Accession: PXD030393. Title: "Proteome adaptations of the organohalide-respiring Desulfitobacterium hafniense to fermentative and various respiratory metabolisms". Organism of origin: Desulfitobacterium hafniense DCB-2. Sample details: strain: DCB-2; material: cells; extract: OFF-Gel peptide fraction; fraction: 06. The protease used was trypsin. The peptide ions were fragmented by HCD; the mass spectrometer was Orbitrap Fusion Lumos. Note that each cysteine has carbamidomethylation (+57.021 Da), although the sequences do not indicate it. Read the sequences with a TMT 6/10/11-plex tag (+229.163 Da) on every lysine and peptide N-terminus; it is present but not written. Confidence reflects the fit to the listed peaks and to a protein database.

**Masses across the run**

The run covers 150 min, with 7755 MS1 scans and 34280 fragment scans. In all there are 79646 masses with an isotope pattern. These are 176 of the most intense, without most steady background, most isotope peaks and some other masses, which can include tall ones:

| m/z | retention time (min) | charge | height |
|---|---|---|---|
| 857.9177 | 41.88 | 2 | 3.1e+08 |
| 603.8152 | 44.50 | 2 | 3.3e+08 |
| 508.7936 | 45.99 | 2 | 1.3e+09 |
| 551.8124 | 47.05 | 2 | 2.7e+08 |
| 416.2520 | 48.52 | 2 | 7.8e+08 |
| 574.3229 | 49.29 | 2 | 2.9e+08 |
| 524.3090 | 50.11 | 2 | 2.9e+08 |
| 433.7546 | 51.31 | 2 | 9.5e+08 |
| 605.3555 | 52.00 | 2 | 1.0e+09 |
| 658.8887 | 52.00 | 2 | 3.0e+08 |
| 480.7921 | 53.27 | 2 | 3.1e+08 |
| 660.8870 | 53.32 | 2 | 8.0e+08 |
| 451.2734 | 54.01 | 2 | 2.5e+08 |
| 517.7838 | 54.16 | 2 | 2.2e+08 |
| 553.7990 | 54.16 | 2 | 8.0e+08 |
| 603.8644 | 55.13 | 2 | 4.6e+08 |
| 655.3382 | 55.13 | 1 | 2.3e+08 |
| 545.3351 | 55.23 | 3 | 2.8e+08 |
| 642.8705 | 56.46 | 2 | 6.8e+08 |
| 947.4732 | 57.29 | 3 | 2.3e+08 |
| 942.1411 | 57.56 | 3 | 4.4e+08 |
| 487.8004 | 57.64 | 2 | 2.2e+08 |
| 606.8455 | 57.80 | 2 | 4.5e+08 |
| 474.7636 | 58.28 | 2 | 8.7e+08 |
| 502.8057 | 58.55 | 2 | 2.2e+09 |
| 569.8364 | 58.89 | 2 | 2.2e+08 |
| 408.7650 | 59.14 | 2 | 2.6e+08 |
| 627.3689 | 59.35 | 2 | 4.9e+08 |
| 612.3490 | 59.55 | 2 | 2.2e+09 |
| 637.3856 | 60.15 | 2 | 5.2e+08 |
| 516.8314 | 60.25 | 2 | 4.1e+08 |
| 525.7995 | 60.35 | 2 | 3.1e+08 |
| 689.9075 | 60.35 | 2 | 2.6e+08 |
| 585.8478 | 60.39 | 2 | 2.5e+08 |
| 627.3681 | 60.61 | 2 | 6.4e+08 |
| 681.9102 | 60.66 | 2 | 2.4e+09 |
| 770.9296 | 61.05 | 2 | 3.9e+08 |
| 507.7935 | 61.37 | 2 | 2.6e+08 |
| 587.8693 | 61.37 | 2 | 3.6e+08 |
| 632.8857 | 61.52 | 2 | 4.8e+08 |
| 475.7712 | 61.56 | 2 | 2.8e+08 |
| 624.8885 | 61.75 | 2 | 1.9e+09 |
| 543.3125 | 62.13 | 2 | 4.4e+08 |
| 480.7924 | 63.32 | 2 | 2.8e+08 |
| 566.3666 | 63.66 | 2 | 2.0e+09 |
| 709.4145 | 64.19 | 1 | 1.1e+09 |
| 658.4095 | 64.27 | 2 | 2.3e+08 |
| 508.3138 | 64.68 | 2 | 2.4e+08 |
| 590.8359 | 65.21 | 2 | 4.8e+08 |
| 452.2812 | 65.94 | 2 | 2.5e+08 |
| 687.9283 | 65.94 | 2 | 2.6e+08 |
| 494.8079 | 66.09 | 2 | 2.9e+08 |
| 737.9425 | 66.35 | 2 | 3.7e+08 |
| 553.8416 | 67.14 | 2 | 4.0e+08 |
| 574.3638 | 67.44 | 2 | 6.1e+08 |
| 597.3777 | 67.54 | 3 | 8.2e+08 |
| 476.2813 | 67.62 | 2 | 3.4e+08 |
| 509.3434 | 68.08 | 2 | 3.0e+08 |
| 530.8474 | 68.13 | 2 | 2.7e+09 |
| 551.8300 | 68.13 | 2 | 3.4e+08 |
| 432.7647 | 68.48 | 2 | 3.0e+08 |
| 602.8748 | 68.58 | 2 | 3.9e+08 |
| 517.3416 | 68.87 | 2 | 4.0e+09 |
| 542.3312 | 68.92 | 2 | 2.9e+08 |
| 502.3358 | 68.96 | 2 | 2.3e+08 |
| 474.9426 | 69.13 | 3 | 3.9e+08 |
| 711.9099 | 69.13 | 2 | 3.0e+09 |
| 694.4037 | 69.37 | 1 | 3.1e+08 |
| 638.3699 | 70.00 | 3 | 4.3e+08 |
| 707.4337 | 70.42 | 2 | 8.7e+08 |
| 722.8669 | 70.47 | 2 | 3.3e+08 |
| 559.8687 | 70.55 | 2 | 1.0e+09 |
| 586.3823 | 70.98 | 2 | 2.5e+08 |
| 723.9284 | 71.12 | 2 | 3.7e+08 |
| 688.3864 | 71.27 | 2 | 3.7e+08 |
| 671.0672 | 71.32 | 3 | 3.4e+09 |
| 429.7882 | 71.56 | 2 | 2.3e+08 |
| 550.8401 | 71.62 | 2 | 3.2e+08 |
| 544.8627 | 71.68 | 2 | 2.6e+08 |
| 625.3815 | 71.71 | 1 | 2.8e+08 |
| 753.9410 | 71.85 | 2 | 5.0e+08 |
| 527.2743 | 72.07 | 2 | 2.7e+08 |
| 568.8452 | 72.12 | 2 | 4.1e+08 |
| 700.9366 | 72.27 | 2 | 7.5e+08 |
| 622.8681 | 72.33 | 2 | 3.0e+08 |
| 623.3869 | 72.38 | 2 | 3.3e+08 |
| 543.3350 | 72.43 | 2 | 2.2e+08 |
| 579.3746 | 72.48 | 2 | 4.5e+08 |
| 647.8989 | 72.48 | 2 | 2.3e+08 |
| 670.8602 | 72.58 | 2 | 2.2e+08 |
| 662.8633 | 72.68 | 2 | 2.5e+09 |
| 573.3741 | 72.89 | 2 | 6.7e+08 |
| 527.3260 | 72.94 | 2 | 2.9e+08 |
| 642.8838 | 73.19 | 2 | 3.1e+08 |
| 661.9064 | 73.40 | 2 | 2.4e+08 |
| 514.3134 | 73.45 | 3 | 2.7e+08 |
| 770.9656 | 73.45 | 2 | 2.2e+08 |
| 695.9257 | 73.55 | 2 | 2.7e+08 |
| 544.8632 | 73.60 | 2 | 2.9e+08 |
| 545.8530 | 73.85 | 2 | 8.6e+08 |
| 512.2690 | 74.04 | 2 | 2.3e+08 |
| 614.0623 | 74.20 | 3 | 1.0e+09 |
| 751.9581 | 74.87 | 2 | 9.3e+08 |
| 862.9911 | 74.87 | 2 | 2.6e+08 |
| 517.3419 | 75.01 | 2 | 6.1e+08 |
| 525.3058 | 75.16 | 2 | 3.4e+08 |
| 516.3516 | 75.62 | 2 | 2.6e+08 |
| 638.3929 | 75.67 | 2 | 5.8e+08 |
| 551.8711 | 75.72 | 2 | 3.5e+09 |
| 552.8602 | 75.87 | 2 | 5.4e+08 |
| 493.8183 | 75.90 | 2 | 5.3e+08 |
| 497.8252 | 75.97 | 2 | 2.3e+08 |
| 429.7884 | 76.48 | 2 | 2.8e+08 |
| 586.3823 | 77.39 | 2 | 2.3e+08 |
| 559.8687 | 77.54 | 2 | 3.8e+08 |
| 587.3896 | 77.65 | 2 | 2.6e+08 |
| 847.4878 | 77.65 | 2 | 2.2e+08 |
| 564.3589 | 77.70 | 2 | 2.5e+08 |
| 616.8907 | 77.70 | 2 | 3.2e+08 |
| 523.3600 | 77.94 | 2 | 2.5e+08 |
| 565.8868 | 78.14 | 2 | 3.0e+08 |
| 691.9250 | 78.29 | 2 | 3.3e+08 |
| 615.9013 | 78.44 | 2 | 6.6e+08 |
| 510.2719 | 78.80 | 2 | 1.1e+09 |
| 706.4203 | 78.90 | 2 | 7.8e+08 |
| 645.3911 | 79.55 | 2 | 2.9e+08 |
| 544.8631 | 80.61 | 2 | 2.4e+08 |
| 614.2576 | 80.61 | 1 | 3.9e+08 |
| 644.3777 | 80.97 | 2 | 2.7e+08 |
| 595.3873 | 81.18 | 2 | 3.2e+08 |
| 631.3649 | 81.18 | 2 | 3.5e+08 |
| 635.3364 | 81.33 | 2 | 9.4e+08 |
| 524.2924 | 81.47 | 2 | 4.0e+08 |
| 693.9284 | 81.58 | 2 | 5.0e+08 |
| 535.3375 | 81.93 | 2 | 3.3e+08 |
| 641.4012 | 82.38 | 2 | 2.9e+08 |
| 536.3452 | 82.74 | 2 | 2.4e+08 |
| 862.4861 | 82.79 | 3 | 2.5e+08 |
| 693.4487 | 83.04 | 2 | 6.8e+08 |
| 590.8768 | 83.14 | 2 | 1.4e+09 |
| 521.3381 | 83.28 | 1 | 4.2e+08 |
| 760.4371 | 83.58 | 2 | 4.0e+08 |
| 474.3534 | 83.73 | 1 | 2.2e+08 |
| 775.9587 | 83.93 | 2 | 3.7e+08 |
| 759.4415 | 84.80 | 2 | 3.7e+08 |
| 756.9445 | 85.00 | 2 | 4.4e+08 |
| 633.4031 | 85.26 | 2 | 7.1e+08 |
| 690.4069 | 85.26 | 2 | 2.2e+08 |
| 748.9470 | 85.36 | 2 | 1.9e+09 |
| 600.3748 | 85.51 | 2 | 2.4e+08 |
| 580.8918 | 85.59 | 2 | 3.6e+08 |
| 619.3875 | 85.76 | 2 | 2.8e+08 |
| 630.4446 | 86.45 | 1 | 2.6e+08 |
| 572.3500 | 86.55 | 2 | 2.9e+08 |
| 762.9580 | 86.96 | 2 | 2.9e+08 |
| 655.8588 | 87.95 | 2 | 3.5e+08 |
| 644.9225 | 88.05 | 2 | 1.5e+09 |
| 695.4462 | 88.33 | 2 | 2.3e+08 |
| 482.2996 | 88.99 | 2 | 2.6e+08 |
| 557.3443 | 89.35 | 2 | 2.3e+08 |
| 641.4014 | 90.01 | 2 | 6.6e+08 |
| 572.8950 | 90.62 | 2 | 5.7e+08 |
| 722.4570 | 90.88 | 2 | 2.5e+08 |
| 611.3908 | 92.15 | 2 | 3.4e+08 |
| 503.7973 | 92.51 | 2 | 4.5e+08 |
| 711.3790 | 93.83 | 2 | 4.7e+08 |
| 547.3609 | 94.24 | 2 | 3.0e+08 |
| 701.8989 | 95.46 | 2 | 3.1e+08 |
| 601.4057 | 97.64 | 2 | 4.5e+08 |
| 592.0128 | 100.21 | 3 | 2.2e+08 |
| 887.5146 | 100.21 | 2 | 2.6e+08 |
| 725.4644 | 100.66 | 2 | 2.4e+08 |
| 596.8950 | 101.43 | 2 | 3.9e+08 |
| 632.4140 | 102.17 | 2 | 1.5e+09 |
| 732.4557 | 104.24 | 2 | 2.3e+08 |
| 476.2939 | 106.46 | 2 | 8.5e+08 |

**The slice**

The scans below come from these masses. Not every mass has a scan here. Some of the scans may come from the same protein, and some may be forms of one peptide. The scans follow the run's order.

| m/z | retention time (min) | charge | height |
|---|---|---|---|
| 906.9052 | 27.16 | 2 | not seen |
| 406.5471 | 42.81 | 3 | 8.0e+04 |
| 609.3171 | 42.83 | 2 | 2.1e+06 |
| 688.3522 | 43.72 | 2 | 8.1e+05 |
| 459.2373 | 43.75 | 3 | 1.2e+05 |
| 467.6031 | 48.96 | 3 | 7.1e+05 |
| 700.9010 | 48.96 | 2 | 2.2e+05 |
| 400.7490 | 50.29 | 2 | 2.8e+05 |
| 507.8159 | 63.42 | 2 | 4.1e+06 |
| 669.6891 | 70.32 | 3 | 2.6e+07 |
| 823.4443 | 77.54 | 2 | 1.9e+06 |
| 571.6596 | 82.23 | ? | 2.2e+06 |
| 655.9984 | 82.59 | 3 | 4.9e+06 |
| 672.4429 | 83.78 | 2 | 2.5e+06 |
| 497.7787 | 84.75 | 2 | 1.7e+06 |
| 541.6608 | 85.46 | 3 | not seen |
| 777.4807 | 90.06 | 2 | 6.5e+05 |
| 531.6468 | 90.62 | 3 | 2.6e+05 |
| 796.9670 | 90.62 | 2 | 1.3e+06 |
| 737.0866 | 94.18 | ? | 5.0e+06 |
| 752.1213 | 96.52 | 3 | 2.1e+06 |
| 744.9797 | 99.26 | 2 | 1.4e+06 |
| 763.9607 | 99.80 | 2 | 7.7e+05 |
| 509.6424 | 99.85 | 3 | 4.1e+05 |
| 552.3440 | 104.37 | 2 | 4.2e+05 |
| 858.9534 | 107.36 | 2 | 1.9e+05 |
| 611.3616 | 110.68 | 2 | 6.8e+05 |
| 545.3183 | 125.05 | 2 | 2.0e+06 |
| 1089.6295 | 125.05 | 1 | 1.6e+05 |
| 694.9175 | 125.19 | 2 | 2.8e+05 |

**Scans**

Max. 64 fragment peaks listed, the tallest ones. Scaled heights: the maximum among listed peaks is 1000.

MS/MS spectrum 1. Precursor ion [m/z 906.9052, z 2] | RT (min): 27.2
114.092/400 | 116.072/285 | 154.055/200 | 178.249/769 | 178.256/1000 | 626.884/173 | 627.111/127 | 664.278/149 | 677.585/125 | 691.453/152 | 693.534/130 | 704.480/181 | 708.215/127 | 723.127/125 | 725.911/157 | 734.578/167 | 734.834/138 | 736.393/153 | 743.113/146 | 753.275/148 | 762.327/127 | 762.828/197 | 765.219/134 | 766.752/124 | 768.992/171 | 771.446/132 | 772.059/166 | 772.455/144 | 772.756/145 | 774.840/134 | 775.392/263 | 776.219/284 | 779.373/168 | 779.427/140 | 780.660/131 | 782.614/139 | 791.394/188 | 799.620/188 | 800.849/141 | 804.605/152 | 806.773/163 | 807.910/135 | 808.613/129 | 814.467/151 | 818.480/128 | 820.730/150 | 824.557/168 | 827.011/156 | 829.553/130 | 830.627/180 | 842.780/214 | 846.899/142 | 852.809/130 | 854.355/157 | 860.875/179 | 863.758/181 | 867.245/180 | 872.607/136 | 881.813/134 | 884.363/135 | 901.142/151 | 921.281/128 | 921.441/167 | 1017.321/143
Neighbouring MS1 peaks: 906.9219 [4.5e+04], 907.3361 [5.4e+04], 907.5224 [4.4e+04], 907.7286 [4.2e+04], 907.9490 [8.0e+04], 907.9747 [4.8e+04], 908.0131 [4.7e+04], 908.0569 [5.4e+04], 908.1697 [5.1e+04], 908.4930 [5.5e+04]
Peptide: not identified

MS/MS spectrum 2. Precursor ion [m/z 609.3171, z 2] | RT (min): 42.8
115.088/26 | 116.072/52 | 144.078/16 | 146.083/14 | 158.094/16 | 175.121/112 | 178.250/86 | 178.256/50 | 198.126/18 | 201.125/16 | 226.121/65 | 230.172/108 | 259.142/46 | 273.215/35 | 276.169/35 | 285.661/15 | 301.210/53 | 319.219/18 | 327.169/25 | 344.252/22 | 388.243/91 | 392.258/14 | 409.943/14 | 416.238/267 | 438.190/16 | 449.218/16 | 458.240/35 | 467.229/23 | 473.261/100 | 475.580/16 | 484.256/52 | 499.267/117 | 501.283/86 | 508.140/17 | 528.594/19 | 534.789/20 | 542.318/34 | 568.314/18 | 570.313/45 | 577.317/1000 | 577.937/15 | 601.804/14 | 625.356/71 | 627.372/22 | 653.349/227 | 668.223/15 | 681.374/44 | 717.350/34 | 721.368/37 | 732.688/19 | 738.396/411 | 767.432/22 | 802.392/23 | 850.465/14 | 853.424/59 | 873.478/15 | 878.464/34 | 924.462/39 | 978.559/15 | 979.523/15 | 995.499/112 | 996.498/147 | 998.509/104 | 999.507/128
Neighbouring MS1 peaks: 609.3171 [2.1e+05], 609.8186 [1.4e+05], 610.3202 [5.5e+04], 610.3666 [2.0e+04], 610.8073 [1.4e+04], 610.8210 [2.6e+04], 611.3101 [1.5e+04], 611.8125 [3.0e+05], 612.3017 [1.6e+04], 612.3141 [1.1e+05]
Peptide: ADGPM(ox)PQTR, 99%
Protein: Elongation factor Tu (tuf, B8G1W4)
Peak labels: [(158.094, "y1-NH3"), (175.121, "y1"), (230.172, "tag ion"), (259.142, "y2-NH3"), (273.215, "a1"), (276.169, "y2"), (301.210, "b1"), (327.169, "int. PQT"), (388.243, "a2"), (416.238, "b2"), (473.261, "b3"), (484.256, "y4-NH3"), (501.283, "y4"), (542.318, "a4"), (570.313, "b4"), (577.317, "prec-CH4SO 2+"), (653.349, "b5-CH4SO"), (681.374, "y6-CH4SO"), (717.350, "b5"), (738.396, "y7-CH4SO"), (802.392, "y7"), (853.424, "y8-CH4SO"), (878.464, "b7-CH4SO"), (924.462, "b7-H2O")]

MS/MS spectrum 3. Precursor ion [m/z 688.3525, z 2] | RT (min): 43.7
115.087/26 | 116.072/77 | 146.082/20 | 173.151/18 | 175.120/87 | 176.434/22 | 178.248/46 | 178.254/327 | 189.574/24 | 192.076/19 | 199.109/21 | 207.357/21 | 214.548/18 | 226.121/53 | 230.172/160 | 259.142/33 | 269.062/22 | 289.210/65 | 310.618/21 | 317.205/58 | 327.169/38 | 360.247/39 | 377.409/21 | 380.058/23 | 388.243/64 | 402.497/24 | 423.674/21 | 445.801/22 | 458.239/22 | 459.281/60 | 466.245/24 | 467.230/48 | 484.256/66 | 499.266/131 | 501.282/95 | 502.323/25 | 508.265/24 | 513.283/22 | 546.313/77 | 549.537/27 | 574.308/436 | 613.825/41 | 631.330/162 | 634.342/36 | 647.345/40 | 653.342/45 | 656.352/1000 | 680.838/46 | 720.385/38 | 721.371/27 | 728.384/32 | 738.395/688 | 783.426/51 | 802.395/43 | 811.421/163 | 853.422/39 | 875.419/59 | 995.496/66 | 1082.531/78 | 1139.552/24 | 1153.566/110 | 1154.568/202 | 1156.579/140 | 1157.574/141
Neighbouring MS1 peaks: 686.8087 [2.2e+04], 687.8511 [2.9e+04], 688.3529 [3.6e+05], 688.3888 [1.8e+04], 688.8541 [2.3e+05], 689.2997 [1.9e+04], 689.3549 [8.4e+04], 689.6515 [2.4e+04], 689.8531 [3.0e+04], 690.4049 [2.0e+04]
Against scan 2, this peptide measures about 158.07 Da heavier. The peaks in common include scan 2's y1, y4 and y7. Moved by the same mass: that scan's b1 to 459.281 (b3 here), b2 to 574.308 (b4 here), b3 to 631.330 (b5 here), b4 to 728.384 (b6 here), b5 to 875.419 (b7 here).
Peptide: SAADGPM(ox)PQTR, 98%
Protein: Elongation factor Tu (tuf, B8G1W4)
Peak labels: [(175.120, "y1"), (230.172, "tag ion"), (259.142, "y2-NH3"), (289.210, "a1"), (317.205, "b1"), (327.169, "int. PQT"), (360.247, "a2"), (388.243, "b2"), (459.281, "b3"), (484.256, "y4-NH3"), (501.282, "y4"), (546.313, "a4"), (574.308, "b4"), (631.330, "b5"), (656.352, "prec-CH4SO 2+"), (728.384, "b6"), (738.395, "y7-CH4SO"), (802.395, "y7"), (811.421, "b7-CH4SO"), (853.422, "y8-CH4SO"), (875.419, "b7"), (995.496, "y10-CH4SO"), (1082.531, "b9-H2O")]

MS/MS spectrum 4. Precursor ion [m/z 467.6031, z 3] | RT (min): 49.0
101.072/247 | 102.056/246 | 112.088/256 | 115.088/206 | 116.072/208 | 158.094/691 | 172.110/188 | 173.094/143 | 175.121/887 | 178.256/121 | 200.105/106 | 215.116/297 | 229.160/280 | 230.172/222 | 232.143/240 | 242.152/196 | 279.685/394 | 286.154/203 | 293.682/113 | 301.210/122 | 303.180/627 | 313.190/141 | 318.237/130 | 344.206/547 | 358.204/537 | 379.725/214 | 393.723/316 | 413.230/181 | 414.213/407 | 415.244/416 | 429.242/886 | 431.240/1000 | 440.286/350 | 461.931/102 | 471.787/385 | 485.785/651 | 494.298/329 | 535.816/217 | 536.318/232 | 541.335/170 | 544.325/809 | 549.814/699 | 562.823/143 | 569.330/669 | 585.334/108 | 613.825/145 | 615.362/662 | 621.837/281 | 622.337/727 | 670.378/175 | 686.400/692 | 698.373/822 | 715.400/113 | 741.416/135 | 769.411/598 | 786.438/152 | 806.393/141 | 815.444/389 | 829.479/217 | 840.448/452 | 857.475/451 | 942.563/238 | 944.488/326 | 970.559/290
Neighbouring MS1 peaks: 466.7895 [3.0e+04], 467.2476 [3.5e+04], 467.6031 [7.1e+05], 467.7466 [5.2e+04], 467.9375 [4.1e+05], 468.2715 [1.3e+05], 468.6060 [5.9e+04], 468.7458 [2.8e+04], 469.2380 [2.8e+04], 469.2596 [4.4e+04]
Peptide: AREEAALQAGR, 99%
Protein: Glutamyl-tRNA reductase (hemA, B8G2M3)
Peak labels: [(101.072, "Imm-Q"), (102.056, "Imm-E"), (112.088, "Imm-R-NH3"), (158.094, "y1-NH3"), (172.110, "int. QA-CO"), (175.121, "y1"), (200.105, "int. QA"), (215.116, "y2-NH3"), (229.160, "b2 2+"), (230.172, "tag ion"), (232.143, "y2"), (242.152, "int. LQ"), (286.154, "y3-NH3"), (293.682, "b3 2+"), (301.210, "b1"), (303.180, "y3"), (313.190, "int. ALQ"), (358.204, "b4 2+"), (393.723, "b5 2+"), (413.230, "y4-H2O"), (414.213, "y4-NH3"), (429.242, "b6 2+"), (431.240, "y4"), (440.286, "b2-NH3"), (461.931, "prec-NH3 3+"), (485.785, "b7 2+"), (544.325, "y5"), (549.814, "b8 2+"), (569.330, "b3-NH3"), (585.334, "b9 2+"), (615.362, "y6"), (686.400, "y7"), (698.373, "b4-NH3"), (715.400, "b4"), (769.411, "b5-NH3"), (786.438, "b5"), (815.444, "y8"), (829.479, "a6"), (840.448, "b6-NH3"), (857.475, "b6"), (942.563, "a7"), (944.488, "y9"), (970.559, "b7")]

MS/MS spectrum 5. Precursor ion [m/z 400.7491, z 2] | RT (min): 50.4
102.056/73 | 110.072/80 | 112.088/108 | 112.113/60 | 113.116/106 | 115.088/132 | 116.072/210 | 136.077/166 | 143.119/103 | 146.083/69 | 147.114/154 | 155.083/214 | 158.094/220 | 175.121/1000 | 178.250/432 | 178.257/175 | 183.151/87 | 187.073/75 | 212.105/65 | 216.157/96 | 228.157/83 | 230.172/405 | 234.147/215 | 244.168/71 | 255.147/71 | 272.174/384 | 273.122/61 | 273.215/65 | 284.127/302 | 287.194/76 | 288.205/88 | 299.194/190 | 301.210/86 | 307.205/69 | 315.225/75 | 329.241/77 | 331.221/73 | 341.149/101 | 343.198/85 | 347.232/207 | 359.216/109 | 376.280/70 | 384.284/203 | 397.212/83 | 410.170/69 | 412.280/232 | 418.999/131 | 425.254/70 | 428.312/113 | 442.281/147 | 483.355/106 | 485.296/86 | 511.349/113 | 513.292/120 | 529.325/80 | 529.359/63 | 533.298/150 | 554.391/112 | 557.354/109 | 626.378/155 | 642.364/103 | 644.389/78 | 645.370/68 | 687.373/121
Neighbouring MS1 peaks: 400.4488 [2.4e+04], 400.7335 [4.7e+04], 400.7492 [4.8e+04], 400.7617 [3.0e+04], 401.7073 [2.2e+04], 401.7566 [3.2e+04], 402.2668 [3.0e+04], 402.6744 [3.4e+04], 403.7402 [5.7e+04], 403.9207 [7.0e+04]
Peptide: no peptide assigned

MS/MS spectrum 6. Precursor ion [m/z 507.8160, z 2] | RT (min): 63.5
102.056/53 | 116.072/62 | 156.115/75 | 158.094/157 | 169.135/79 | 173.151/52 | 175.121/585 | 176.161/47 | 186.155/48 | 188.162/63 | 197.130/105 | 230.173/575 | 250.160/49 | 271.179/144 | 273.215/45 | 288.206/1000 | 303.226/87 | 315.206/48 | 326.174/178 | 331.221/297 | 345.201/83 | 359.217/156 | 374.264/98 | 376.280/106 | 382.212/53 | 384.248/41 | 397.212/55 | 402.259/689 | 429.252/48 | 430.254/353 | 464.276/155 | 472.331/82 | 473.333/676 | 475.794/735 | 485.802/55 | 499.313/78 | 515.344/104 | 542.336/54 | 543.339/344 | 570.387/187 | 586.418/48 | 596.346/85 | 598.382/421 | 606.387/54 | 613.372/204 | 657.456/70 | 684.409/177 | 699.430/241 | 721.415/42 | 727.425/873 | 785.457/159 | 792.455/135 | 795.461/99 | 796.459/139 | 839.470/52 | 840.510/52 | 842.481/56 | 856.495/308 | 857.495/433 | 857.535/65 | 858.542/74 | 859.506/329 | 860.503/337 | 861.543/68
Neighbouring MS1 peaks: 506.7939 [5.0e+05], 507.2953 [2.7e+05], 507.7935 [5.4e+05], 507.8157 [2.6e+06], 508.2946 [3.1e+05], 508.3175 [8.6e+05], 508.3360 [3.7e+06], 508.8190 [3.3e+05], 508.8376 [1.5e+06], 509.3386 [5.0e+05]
Peptide: TAPVEIR, 99%
Protein: Glutamyl-tRNA reductase (hemA, B8G2M3)
Peak labels: [(102.056, "Imm-E"), (158.094, "y1-NH3"), (169.135, "int. PV-CO"), (175.121, "y1"), (197.130, "int. PV"), (230.173, "tag ion"), (271.179, "y2-NH3"), (288.206, "y2"), (303.226, "a1"), (326.174, "int. PVE"), (331.221, "b1"), (374.264, "a2"), (384.248, "b2-H2O"), (397.212, "int. APVE"), (402.259, "b2"), (499.313, "b3"), (570.387, "a4"), (596.346, "y5-NH3"), (598.382, "b4"), (613.372, "y5"), (684.409, "y6"), (699.430, "a5"), (727.425, "b5"), (840.510, "b6")]

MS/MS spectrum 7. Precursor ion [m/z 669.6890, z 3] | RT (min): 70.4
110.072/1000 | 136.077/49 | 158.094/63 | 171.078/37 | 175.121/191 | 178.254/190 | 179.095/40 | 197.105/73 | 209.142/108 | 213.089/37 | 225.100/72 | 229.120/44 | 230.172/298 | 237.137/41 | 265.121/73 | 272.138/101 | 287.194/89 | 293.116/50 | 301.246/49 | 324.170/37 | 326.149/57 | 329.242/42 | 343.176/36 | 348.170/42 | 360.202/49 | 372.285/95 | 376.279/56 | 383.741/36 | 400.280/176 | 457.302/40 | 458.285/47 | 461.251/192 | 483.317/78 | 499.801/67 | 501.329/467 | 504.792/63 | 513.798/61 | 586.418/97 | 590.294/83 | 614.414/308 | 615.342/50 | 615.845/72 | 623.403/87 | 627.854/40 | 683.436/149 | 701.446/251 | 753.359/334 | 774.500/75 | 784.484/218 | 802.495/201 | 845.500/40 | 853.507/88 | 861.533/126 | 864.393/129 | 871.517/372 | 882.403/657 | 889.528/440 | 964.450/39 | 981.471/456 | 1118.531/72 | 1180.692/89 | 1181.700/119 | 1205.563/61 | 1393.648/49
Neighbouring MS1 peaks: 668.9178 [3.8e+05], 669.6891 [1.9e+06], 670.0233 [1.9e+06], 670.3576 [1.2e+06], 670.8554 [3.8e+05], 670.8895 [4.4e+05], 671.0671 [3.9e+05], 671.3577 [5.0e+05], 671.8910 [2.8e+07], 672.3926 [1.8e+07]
Peptide: GITISTSHVEYETANR, 99%
Protein: Elongation factor Tu (tuf, B8G1W4)
Peak labels: [(110.072, "Imm-H"), (136.077, "Imm-Y"), (158.094, "y1-NH3"), (175.121, "y1"), (197.105, "int. SH-CO"), (209.142, "int. HV-CO"), (225.100, "int. SH"), (229.120, "int. VE"), (230.172, "tag ion"), (237.137, "int. HV"), (265.121, "int. EY-CO"), (272.138, "y2-NH3"), (287.194, "b1"), (293.116, "int. EY"), (324.170, "int. SHV"), (326.149, "int. TSH"), (343.176, "y3-NH3"), (360.202, "y3"), (372.285, "a2"), (400.280, "b2"), (461.251, "y4"), (483.317, "b3-H2O"), (501.329, "b3"), (504.792, "b8-H2O 2+"), (513.798, "b8 2+"), (586.418, "a4"), (590.294, "y5"), (614.414, "b4"), (627.854, "b10 2+"), (683.436, "b5-H2O"), (701.446, "b5"), (753.359, "y6"), (774.500, "a6"), (784.484, "b6-H2O"), (802.495, "b6"), (861.533, "a7"), (864.393, "y7-H2O"), (871.517, "b7-H2O"), (882.403, "y7"), (889.528, "b7"), (964.450, "y8-NH3"), (981.471, "y8"), (1118.531, "y9"), (1205.563, "y10"), (1393.648, "y12")]

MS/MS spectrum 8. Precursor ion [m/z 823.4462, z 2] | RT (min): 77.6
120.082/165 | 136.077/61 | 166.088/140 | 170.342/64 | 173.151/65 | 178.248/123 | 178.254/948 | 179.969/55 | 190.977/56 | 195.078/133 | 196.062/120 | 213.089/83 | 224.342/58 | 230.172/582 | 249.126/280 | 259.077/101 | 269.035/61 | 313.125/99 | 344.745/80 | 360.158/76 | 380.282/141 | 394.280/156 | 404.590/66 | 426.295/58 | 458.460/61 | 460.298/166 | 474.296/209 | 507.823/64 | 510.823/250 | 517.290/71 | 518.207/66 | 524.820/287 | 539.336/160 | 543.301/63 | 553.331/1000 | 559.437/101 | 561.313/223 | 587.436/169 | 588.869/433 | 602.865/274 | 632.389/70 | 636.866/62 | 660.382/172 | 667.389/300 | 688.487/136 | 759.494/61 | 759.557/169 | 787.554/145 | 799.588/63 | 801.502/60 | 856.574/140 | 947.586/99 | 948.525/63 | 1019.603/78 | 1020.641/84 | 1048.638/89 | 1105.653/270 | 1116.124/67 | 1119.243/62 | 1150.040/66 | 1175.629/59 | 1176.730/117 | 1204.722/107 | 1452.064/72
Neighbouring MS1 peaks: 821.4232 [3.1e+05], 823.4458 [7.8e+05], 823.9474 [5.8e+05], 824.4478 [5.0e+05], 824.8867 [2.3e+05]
Peptide: KTVCTGVEM(ox)F, 99%
Protein: Elongation factor Tu (tuf, B8G1W4)
Peak labels: [(120.082, "Imm-F"), (166.088, "y1"), (230.172, "tag ion"), (249.126, "y2-CH4SO"), (313.125, "y2"), (524.820, "b5 2+"), (553.331, "b6 2+"), (559.437, "a1"), (587.436, "b1"), (602.865, "b7 2+"), (667.389, "b8 2+"), (688.487, "b2"), (759.557, "a3"), (787.554, "b3"), (947.586, "b4"), (1020.641, "a5"), (1048.638, "b5"), (1105.653, "b6"), (1176.730, "a7"), (1204.722, "b7")]

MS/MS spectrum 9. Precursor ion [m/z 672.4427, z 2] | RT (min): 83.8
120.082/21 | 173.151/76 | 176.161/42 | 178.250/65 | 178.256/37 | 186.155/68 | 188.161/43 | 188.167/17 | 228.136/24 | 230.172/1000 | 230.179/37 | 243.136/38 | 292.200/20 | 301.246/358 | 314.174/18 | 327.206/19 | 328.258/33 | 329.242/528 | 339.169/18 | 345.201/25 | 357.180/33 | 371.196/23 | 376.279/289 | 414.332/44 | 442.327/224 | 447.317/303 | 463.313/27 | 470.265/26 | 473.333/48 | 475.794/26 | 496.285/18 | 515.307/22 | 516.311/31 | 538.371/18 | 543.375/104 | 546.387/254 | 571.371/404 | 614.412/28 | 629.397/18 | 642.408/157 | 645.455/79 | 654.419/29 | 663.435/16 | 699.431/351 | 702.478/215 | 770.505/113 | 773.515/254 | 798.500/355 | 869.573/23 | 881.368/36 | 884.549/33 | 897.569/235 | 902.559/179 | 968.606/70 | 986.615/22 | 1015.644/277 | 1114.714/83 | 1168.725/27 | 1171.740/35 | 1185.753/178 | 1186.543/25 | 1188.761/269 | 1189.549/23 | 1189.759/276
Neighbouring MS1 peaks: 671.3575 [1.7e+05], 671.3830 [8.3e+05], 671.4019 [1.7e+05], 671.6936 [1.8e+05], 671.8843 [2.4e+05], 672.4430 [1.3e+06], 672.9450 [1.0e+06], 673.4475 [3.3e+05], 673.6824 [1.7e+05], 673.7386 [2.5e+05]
Peptide: VLEAGVVAK, 99%
Protein: Acyl-coenzyme A synthetase/AMP-(Fatty) acid ligase-like protein (Dhaf_0803, B8FWY0)
Peak labels: [(228.136, "int. AGV"), (230.172, "tag ion"), (243.136, "int. LE"), (301.246, "a1"), (314.174, "int. LEA"), (327.206, "int. AGVV"), (329.242, "b1"), (357.180, "int. EAGV"), (371.196, "int. LEAG"), (376.279, "y1"), (414.332, "a2"), (442.327, "b2"), (447.317, "y2"), (543.375, "a3"), (546.387, "y3"), (571.371, "b3"), (614.412, "a4"), (642.408, "b4"), (645.455, "y4"), (663.435, "prec-H2O 2+"), (699.431, "b5"), (702.478, "y5"), (770.505, "a6"), (773.515, "y6"), (798.500, "b6"), (869.573, "a7"), (884.549, "y7-H2O"), (897.569, "b7"), (902.559, "y7"), (968.606, "b8"), (1015.644, "y8")]

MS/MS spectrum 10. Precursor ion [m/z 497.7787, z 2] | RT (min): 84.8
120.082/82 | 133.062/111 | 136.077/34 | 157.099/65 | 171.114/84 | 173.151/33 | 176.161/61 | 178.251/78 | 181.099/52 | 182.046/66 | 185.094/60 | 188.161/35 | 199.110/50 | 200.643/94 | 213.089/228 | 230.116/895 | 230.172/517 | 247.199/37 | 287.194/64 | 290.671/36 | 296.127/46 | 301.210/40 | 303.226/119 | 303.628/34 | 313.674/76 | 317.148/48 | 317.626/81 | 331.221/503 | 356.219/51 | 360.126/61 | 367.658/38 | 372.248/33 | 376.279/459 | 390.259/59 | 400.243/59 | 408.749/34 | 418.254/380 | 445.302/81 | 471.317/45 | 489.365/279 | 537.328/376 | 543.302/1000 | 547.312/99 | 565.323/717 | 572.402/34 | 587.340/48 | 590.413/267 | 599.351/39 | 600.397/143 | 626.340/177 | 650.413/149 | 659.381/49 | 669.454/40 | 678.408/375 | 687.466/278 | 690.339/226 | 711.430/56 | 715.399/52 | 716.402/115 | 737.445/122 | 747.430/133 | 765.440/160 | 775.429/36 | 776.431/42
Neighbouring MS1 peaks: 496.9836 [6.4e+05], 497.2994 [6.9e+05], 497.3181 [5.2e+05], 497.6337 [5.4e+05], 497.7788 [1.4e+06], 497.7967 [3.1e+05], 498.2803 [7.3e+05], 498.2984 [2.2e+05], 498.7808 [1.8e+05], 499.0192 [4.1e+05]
Peptide: TSFLSPN, 99%
Protein: Putative amidase domain-containing protein (Dhaf_2504, B8FUB8)
Peak labels: [(120.082, "Imm-F"), (133.062, "y1"), (157.099, "int. SP-CO"), (185.094, "int. SP"), (213.089, "y2-NH3"), (230.116, "y2"), (230.172, "tag ion"), (303.226, "a1"), (317.148, "y3"), (331.221, "b1"), (390.259, "a2"), (400.243, "b2-H2O"), (418.254, "b2"), (537.328, "a3"), (547.312, "b3-H2O"), (565.323, "b3"), (650.413, "a4"), (678.408, "b4"), (737.445, "a5"), (747.430, "b5-H2O"), (765.440, "b5")]

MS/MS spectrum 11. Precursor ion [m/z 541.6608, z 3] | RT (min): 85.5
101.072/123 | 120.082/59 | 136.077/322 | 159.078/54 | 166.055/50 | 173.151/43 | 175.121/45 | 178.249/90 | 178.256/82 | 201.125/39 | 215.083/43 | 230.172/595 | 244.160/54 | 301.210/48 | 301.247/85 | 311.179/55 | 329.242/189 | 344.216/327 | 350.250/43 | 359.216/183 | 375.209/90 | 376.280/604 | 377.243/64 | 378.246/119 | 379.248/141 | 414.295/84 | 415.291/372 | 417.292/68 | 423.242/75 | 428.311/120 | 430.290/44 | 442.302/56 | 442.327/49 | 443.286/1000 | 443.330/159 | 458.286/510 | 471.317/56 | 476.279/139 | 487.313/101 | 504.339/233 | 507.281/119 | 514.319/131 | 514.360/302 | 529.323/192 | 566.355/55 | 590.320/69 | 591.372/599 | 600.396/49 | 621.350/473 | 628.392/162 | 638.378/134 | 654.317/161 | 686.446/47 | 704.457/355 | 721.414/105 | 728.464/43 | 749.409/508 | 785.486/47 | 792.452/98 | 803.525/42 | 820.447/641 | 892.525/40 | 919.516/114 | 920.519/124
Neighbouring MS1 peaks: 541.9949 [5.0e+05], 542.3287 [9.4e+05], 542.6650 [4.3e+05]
Peptide: EVYQAVLSQK, 99%
Protein: Ribosomal RNA small subunit methyltransferase I (rsmI, B8FY28)
Peak labels: [(101.072, "Imm-Q"), (136.077, "Imm-Y"), (201.125, "int. LS"), (230.172, "tag ion"), (244.160, "y2-NH3 2+"), (344.216, "y4-NH3 2+"), (359.216, "b1"), (376.280, "y1"), (430.290, "a2"), (458.286, "b2"), (487.313, "y2-NH3"), (504.339, "y2"), (591.372, "y3"), (621.350, "b3"), (686.446, "y4-H2O"), (704.457, "y4"), (721.414, "a4"), (749.409, "b4"), (792.452, "a5"), (803.525, "y5"), (820.447, "b5"), (919.516, "b6"), (920.519, "b6 isotope")]

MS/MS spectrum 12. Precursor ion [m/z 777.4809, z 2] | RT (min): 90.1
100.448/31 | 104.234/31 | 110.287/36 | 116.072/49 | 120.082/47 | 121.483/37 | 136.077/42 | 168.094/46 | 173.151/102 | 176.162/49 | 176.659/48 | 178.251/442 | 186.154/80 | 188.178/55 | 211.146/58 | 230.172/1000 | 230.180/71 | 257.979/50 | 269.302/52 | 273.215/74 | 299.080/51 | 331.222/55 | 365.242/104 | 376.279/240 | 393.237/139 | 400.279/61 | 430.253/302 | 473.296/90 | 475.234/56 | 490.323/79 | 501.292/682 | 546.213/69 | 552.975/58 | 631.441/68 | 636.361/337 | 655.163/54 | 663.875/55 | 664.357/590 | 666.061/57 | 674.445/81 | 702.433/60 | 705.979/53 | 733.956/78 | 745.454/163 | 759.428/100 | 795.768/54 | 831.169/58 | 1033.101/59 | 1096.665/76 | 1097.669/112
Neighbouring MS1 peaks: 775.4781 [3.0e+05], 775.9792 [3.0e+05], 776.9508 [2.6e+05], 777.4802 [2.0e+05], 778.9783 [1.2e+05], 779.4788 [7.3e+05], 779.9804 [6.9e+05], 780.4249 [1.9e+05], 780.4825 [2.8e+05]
Peptide: no reliable match

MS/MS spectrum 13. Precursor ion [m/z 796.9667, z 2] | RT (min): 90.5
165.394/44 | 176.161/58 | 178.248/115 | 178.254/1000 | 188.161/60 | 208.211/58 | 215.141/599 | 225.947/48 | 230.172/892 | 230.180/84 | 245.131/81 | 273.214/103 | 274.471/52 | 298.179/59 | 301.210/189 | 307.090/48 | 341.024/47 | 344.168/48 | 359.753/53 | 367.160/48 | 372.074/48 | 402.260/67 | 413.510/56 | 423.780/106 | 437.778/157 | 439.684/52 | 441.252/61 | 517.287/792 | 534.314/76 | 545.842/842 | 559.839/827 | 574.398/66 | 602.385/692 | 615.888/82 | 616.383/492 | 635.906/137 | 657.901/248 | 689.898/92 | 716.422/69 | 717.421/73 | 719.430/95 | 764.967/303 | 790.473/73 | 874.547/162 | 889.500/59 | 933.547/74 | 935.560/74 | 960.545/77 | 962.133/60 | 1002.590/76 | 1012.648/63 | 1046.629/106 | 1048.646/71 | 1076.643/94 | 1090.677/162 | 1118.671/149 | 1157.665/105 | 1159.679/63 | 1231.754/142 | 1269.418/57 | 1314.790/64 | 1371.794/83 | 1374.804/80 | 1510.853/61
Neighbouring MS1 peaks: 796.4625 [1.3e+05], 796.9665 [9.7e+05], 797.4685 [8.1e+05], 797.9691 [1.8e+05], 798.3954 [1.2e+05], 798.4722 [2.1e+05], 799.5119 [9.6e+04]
Peptide: ATDKPFLM(ox)PV, 99%
Protein: Elongation factor Tu (tuf, B8G1W4)
Peak labels: [(215.141, "y2"), (230.172, "tag ion"), (273.214, "a1"), (298.179, "y3-CH4SO"), (301.210, "b1"), (344.168, "y3-H2O"), (402.260, "b2"), (517.287, "b3"), (559.839, "b6 2+"), (616.383, "b7 2+"), (689.898, "b8 2+"), (717.421, "int. DKPF"), (764.967, "prec-CH4SO 2+"), (874.547, "b4"), (1012.648, "y7-CH4SO"), (1076.643, "y7"), (1090.677, "a6"), (1118.671, "b6"), (1231.754, "b7"), (1314.790, "b8-CH4SO")]

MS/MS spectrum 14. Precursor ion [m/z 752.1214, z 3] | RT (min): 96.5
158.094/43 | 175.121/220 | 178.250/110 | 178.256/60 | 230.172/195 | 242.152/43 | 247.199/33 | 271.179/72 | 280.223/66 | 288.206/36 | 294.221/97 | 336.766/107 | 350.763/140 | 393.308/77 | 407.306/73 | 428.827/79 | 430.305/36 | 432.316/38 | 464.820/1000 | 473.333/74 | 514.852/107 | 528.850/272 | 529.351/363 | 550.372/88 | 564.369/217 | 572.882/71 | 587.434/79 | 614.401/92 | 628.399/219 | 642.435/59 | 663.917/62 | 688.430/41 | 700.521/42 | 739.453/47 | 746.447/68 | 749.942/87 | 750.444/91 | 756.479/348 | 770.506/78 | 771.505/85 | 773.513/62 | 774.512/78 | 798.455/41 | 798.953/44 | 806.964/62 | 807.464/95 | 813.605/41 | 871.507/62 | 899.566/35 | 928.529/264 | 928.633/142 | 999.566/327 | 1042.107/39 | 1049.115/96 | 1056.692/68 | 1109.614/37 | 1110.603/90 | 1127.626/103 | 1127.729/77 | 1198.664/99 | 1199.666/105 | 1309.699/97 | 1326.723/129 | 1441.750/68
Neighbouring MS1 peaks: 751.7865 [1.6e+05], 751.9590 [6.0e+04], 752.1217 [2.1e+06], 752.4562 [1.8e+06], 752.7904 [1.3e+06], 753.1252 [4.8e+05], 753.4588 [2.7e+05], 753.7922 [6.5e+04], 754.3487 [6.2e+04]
Peptide: KLLDQAQAGDNIGALLR, 99%
Protein: Elongation factor Tu (tuf, B8G1W4)
Peak labels: [(158.094, "y1-NH3"), (175.121, "y1"), (230.172, "tag ion"), (242.152, "int. IGA"), (271.179, "y2-NH3"), (288.206, "y2"), (294.221, "b1 2+"), (350.763, "b2 2+"), (407.306, "b3 2+"), (464.820, "b4 2+"), (528.850, "b5 2+"), (529.351, "y5"), (564.369, "b6 2+"), (587.434, "b1"), (628.399, "b7 2+"), (642.435, "y6"), (663.917, "b8 2+"), (700.521, "b2"), (739.453, "y7-NH3"), (746.447, "prec-NH3 3+"), (749.942, "b10 2+"), (750.444, "b10 2+ isotope"), (756.479, "y7"), (798.455, "b11-NH3 2+"), (798.953, "b11-NH3 2+ isotope"), (806.964, "b11 2+"), (807.464, "b11 2+ isotope"), (813.605, "b3"), (871.507, "y8"), (928.529, "y9"), (928.633, "b4"), (999.566, "y10"), (1056.692, "b5"), (1109.614, "y11-H2O"), (1110.603, "y11-NH3"), (1127.626, "y11"), (1127.729, "b6"), (1198.664, "y12"), (1199.666, "y12 isotope"), (1309.699, "y13-NH3"), (1326.723, "y13"), (1441.750, "y14")]

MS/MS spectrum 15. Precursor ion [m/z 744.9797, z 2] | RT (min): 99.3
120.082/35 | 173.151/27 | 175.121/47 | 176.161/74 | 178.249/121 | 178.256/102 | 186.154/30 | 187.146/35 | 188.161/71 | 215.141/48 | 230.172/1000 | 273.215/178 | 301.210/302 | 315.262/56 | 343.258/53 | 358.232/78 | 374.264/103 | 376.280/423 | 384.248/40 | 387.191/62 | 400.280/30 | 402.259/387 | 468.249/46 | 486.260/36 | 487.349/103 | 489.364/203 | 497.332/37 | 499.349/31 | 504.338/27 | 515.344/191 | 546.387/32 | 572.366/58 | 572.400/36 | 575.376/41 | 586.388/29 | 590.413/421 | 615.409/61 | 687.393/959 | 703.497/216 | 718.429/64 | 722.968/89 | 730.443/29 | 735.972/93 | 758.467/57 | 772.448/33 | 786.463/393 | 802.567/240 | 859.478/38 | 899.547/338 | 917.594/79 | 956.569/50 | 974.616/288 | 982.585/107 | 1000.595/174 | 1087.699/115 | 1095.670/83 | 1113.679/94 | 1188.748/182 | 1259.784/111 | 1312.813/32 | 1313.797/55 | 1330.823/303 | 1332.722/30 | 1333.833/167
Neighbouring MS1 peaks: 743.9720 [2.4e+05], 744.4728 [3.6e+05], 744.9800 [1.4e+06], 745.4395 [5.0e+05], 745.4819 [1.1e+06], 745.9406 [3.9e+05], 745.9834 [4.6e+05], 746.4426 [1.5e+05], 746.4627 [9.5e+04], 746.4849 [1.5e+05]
Peptide: ATIGDVITLK, 99%
Protein: Ig domain protein group 2 domain protein (Dhaf_0685, B8FVW3)
Peak labels: [(187.146, "int. TI-CO"), (215.141, "int. TI"), (230.172, "tag ion"), (273.215, "a1"), (301.210, "b1"), (374.264, "a2"), (376.280, "y1"), (384.248, "b2-H2O"), (387.191, "int. TIGD"), (402.259, "b2"), (487.349, "a3"), (489.364, "y2"), (497.332, "b3-H2O"), (515.344, "b3"), (572.366, "b4"), (572.400, "y3-H2O"), (590.413, "y3"), (687.393, "b5"), (703.497, "y4"), (735.972, "prec-H2O 2+"), (758.467, "a6"), (786.463, "b6"), (802.567, "y5"), (899.547, "b7"), (917.594, "y6"), (974.616, "y7"), (982.585, "b8-H2O"), (1000.595, "b8"), (1087.699, "y8"), (1095.670, "b9-H2O"), (1113.679, "b9"), (1188.748, "y9")]

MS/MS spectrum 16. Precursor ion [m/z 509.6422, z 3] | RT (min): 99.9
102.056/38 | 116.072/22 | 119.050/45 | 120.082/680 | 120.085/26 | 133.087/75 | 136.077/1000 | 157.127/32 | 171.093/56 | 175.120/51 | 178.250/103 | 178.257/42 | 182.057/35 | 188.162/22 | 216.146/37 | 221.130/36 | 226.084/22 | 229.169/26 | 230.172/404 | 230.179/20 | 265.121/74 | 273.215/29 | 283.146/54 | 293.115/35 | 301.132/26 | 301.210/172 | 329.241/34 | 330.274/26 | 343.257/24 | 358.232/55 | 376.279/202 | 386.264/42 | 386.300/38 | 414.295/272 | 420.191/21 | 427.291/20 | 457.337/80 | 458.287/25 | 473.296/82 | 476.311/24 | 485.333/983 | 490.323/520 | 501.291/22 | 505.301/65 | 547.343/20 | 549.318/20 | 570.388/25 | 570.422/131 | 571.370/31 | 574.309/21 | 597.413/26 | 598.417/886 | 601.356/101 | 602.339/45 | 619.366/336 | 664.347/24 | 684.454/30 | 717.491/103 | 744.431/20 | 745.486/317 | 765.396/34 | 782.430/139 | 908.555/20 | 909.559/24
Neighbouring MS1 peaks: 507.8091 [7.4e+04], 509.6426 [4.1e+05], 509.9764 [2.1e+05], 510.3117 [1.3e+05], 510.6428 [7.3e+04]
Peptide: AIALFYENK, 99%
Protein: Putative amidase domain-containing protein (Dhaf_2504, B8FUB8)
Peak labels: [(102.056, "Imm-E"), (120.082, "Imm-F"), (136.077, "Imm-Y"), (230.172, "tag ion"), (265.121, "int. YE-CO"), (273.215, "a1"), (293.115, "int. YE"), (301.210, "b1"), (376.279, "y1"), (386.300, "a2"), (414.295, "b2"), (457.337, "a3"), (473.296, "y2-NH3"), (485.333, "b3"), (490.323, "y2"), (570.422, "a4"), (598.417, "b4"), (601.356, "y3-H2O"), (602.339, "y3-NH3"), (619.366, "y3"), (717.491, "a5"), (745.486, "b5"), (782.430, "y4"), (908.555, "b6")]

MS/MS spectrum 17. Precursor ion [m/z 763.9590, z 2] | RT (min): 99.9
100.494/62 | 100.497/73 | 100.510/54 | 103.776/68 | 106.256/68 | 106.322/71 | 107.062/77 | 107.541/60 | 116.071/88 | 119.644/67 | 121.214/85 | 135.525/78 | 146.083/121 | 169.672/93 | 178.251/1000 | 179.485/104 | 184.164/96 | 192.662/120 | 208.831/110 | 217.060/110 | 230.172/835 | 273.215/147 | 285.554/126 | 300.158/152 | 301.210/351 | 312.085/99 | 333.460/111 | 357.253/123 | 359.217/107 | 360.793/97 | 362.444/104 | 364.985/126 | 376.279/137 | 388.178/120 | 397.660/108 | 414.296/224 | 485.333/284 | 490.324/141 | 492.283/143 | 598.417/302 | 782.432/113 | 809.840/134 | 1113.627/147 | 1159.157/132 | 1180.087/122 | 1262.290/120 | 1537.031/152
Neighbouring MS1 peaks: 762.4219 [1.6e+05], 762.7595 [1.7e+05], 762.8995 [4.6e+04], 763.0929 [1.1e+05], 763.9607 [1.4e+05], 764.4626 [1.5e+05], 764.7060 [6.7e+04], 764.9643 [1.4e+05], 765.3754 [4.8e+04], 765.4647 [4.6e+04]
Same neutral mass as scan 16, in a different charge state and at about the same time. The peaks in common include that scan's b1, b2, b3, b4, y1, y2 and y4.
Peptide: AIALFYENK, 99%
Protein: Putative amidase domain-containing protein (Dhaf_2504, B8FUB8)
Peak labels: [(230.172, "tag ion"), (273.215, "a1"), (301.210, "b1"), (376.279, "y1"), (414.296, "b2"), (485.333, "b3"), (490.324, "y2"), (598.417, "b4"), (782.432, "y4"), (1113.627, "y7")]

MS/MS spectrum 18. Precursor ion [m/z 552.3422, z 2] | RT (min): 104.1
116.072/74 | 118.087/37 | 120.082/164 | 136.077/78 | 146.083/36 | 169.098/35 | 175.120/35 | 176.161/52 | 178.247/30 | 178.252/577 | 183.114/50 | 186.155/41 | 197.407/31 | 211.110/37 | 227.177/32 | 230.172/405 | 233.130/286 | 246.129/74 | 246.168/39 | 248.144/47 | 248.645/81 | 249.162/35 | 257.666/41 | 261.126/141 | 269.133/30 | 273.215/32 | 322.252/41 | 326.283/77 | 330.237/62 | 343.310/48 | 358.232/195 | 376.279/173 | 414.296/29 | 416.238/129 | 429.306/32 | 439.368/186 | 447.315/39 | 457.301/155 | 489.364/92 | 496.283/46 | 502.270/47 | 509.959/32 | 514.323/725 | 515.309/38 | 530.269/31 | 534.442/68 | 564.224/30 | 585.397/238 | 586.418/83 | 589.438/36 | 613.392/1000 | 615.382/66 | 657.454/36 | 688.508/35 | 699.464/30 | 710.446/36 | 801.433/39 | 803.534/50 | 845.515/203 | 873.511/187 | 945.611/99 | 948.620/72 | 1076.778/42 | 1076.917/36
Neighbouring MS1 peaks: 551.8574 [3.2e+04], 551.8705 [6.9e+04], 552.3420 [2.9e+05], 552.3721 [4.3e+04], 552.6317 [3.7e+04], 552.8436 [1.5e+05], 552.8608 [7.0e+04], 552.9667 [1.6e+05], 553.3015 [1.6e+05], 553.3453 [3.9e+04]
Peptide: QVGVPYIV, 99%
Protein: Elongation factor Tu (tuf, B8G1W4)
Peak labels: [(118.087, "y1"), (136.077, "Imm-Y"), (230.172, "tag ion"), (330.237, "a1"), (358.232, "b1"), (429.306, "a2"), (457.301, "b2"), (514.323, "b3"), (585.397, "a4"), (613.392, "b4"), (710.446, "b5"), (845.515, "a6"), (873.511, "b6")]

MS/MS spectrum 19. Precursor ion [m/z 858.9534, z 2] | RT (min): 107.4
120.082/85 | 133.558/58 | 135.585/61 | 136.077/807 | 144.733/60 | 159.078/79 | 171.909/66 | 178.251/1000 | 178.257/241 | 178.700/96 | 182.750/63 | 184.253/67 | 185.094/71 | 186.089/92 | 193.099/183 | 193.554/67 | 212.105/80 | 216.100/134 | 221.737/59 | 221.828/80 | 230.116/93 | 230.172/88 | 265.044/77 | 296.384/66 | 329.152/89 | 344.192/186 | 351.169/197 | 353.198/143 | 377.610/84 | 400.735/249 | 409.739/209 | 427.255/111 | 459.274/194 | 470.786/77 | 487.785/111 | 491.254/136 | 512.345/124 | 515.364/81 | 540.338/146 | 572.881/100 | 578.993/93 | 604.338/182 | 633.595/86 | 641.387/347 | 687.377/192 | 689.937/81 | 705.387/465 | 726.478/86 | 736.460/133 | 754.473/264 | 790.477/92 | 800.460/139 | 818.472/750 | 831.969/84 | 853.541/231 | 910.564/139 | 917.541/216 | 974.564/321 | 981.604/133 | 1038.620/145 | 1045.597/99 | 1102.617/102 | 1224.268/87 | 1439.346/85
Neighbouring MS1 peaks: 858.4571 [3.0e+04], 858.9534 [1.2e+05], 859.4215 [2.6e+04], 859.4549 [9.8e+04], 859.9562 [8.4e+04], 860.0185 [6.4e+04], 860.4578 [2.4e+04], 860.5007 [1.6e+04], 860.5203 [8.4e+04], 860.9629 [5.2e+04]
Peptide: M(ox)NITIVGAGATGGYF, 99%
Protein: 2-dehydropantoate 2-reductase (Dhaf_0294, B8G0U3)
Peak labels: [(120.082, "Imm-F"), (136.077, "Imm-Y"), (186.089, "int. GAG"), (212.105, "int. GAT-H2O"), (216.100, "int. TGG"), (230.116, "int. GAT"), (230.172, "tag ion"), (329.152, "y2"), (427.255, "b2-CH4SO"), (491.254, "b2"), (540.338, "b3-CH4SO"), (604.338, "b3"), (641.387, "b4-CH4SO"), (687.377, "b4-H2O"), (705.387, "b4"), (754.473, "b5-CH4SO"), (790.477, "a5"), (800.460, "b5-H2O"), (818.472, "b5"), (853.541, "b6-CH4SO"), (910.564, "b7-CH4SO"), (917.541, "b6"), (974.564, "b7"), (981.604, "b8-CH4SO"), (1038.620, "b9-CH4SO"), (1045.597, "b8"), (1102.617, "b9")]

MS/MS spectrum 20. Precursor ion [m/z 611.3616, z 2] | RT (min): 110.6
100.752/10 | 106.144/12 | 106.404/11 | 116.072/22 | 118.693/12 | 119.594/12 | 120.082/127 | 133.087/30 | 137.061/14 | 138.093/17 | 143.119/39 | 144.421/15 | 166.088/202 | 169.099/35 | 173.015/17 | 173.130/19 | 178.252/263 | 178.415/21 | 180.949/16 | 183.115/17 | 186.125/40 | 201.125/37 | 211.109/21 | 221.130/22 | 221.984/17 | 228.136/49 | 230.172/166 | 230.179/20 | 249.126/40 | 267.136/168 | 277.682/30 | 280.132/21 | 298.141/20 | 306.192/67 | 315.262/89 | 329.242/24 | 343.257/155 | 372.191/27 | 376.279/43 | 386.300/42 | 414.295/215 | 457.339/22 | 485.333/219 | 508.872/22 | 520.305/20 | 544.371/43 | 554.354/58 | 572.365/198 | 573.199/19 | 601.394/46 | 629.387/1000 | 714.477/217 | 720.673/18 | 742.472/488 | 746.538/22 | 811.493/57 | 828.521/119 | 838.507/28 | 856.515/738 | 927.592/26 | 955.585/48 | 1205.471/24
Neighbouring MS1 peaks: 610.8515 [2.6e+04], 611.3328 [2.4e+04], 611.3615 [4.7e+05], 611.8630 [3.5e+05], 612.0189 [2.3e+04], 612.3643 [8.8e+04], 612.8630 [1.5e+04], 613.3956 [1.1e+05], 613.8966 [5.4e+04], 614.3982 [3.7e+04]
Peptide: LAASGLNVTF, 99%
Protein: 2-dehydropantoate 2-reductase (Dhaf_0294, B8G0U3)
Peak labels: [(120.082, "Imm-F"), (166.088, "y1"), (173.130, "int. VT-CO"), (183.115, "int. VT-H2O"), (201.125, "int. VT"), (228.136, "int. LN"), (230.172, "tag ion"), (249.126, "y2-H2O"), (267.136, "y2"), (315.262, "a1"), (343.257, "b1"), (372.191, "int. SGLN"), (386.300, "a2"), (414.295, "b2"), (457.339, "a3"), (485.333, "b3"), (544.371, "a4"), (554.354, "b4-H2O"), (572.365, "b4"), (601.394, "a5"), (629.387, "b5"), (714.477, "a6"), (742.472, "b6"), (828.521, "a7"), (838.507, "b7-H2O"), (856.515, "b7"), (927.592, "a8"), (955.585, "b8")]

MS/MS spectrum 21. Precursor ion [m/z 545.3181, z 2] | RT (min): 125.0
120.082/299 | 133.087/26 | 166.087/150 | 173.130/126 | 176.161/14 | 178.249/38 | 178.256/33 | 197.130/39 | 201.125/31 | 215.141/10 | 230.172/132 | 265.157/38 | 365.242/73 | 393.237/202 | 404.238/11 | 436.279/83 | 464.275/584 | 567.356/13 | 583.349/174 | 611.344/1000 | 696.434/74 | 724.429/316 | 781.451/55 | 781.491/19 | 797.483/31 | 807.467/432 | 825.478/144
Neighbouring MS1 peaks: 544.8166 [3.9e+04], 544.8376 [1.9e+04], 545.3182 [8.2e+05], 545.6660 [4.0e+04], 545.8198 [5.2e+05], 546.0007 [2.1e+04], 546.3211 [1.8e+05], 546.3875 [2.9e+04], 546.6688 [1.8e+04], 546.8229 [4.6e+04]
Peptide: YAFITVF, 99%
Protein: 2-dehydropantoate 2-reductase (Dhaf_0294, B8G0U3)
Peak labels: [(120.082, "Imm-F"), (166.087, "y1"), (173.130, "int. TV-CO"), (197.130, "int. IT-H2O"), (201.125, "int. TV"), (215.141, "int. IT"), (230.172, "tag ion"), (265.157, "y2"), (365.242, "a1"), (393.237, "b1"), (436.279, "a2"), (464.275, "b2"), (583.349, "a3"), (611.344, "b3"), (696.434, "a4"), (724.429, "b4"), (797.483, "a5"), (807.467, "b5-H2O"), (825.478, "b5")]

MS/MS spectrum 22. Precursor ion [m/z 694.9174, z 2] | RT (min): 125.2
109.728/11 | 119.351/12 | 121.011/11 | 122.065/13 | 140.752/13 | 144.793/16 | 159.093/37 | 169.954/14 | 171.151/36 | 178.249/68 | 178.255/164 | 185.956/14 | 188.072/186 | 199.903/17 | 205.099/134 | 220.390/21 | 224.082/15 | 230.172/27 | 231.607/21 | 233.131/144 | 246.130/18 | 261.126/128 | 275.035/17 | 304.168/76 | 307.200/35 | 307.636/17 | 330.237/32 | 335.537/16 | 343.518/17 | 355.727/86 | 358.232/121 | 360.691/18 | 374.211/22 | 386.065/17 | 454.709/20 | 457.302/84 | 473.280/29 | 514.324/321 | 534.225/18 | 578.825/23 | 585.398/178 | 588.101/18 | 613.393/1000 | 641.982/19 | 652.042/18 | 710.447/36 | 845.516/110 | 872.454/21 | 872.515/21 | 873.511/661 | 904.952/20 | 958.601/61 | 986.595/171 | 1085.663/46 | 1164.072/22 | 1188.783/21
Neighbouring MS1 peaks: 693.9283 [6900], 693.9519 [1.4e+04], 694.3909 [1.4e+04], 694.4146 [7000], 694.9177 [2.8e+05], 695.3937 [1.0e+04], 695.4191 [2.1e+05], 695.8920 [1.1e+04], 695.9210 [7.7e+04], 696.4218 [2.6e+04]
Compared with scan 18, this peptide measures about 285.15 Da heavier. The peaks in common include that scan's b1, b2, b3, b4, b5 and b6.
Peptide: QVGVPYIVVW, 99%
Protein: Elongation factor Tu (tuf, B8G1W4)
Peak labels: [(159.093, "Imm-W"), (205.099, "y1"), (230.172, "tag ion"), (233.131, "int. PY-CO"), (261.126, "int. PY"), (304.168, "y2"), (330.237, "a1"), (358.232, "b1"), (374.211, "int. PYI"), (457.302, "b2"), (473.280, "int. VPYI"), (514.324, "b3"), (585.398, "a4"), (613.393, "b4"), (710.447, "b5"), (845.516, "a6"), (873.511, "b6"), (958.601, "a7"), (986.595, "b7"), (1085.663, "b8")]

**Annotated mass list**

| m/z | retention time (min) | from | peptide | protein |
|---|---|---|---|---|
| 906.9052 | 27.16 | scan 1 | unlabelled | - |
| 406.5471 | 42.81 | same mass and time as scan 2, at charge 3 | ADGPM(ox)PQTR | tuf |
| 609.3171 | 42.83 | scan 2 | ADGPM(ox)PQTR | tuf |
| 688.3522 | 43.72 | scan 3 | SAADGPM(ox)PQTR | tuf |
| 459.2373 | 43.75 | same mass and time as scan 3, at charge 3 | SAADGPM(ox)PQTR | tuf |
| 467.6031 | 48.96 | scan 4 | AREEAALQAGR | hemA |
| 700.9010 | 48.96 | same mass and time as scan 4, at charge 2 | AREEAALQAGR | hemA |
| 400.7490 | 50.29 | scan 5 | unlabelled | - |
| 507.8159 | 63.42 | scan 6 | TAPVEIR | hemA |
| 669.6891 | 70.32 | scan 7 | GITISTSHVEYETANR | tuf |
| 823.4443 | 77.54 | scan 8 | KTVCTGVEM(ox)F | tuf |
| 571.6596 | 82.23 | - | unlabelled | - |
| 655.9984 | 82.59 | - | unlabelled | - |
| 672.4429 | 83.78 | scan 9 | VLEAGVVAK | Acyl-coenzyme A synthetase/AMP-(Fatty) acid ligase-like protein (B8FWY0) |
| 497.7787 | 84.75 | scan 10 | TSFLSPN | Putative amidase domain-containing protein (B8FUB8) |
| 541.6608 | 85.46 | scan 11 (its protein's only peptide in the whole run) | EVYQAVLSQK | rsmI (rests on one peptide) |
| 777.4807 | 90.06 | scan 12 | unlabelled | - |
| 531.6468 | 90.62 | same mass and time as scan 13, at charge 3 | ATDKPFLM(ox)PV | tuf |
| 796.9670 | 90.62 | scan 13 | ATDKPFLM(ox)PV | tuf |
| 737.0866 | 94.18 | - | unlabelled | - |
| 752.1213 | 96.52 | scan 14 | KLLDQAQAGDNIGALLR | tuf |
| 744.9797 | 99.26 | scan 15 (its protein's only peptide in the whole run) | ATIGDVITLK | Ig domain protein group 2 domain protein (B8FVW3) (rests on one peptide) |
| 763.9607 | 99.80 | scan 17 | AIALFYENK | Putative amidase domain-containing protein (B8FUB8) |
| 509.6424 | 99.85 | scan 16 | AIALFYENK | Putative amidase domain-containing protein (B8FUB8) |
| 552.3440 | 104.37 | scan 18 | QVGVPYIV | tuf |
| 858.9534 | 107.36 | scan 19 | M(ox)NITIVGAGATGGYF | 2-dehydropantoate 2-reductase (B8G0U3) |
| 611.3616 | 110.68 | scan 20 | LAASGLNVTF | 2-dehydropantoate 2-reductase (B8G0U3) |
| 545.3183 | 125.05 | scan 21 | YAFITVF | 2-dehydropantoate 2-reductase (B8G0U3) |
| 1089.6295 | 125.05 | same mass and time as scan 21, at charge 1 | YAFITVF | 2-dehydropantoate 2-reductase (B8G0U3) |
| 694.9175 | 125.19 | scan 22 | QVGVPYIVVW | tuf |

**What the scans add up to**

- Scans 2, 3, 7, 8, 13, 14, 18 and 22: 8 peptides of Elongation factor Tu (tuf, B8G1W4). These scans cover residues 60-75, 107-117, 125-134, 211-220, 259-268 and 270-286 of its 400 residues.
- Scans 4 and 6: 2 peptides of Glutamyl-tRNA reductase (hemA, B8G2M3). These scans cover residues 12-18 and 313-323 of its 443 residues.
- Scans 10, 16 and 17: 2 peptides of Putative amidase domain-containing protein (Dhaf_2504, B8FUB8). These scans cover residues 44-52 and 221-227 of its 406 residues.
- Scans 19, 20 and 21: 3 peptides of 2-dehydropantoate 2-reductase (Dhaf_0294, B8G0U3). These scans cover residues 1-15, 19-28 and 187-193 of its 307 residues.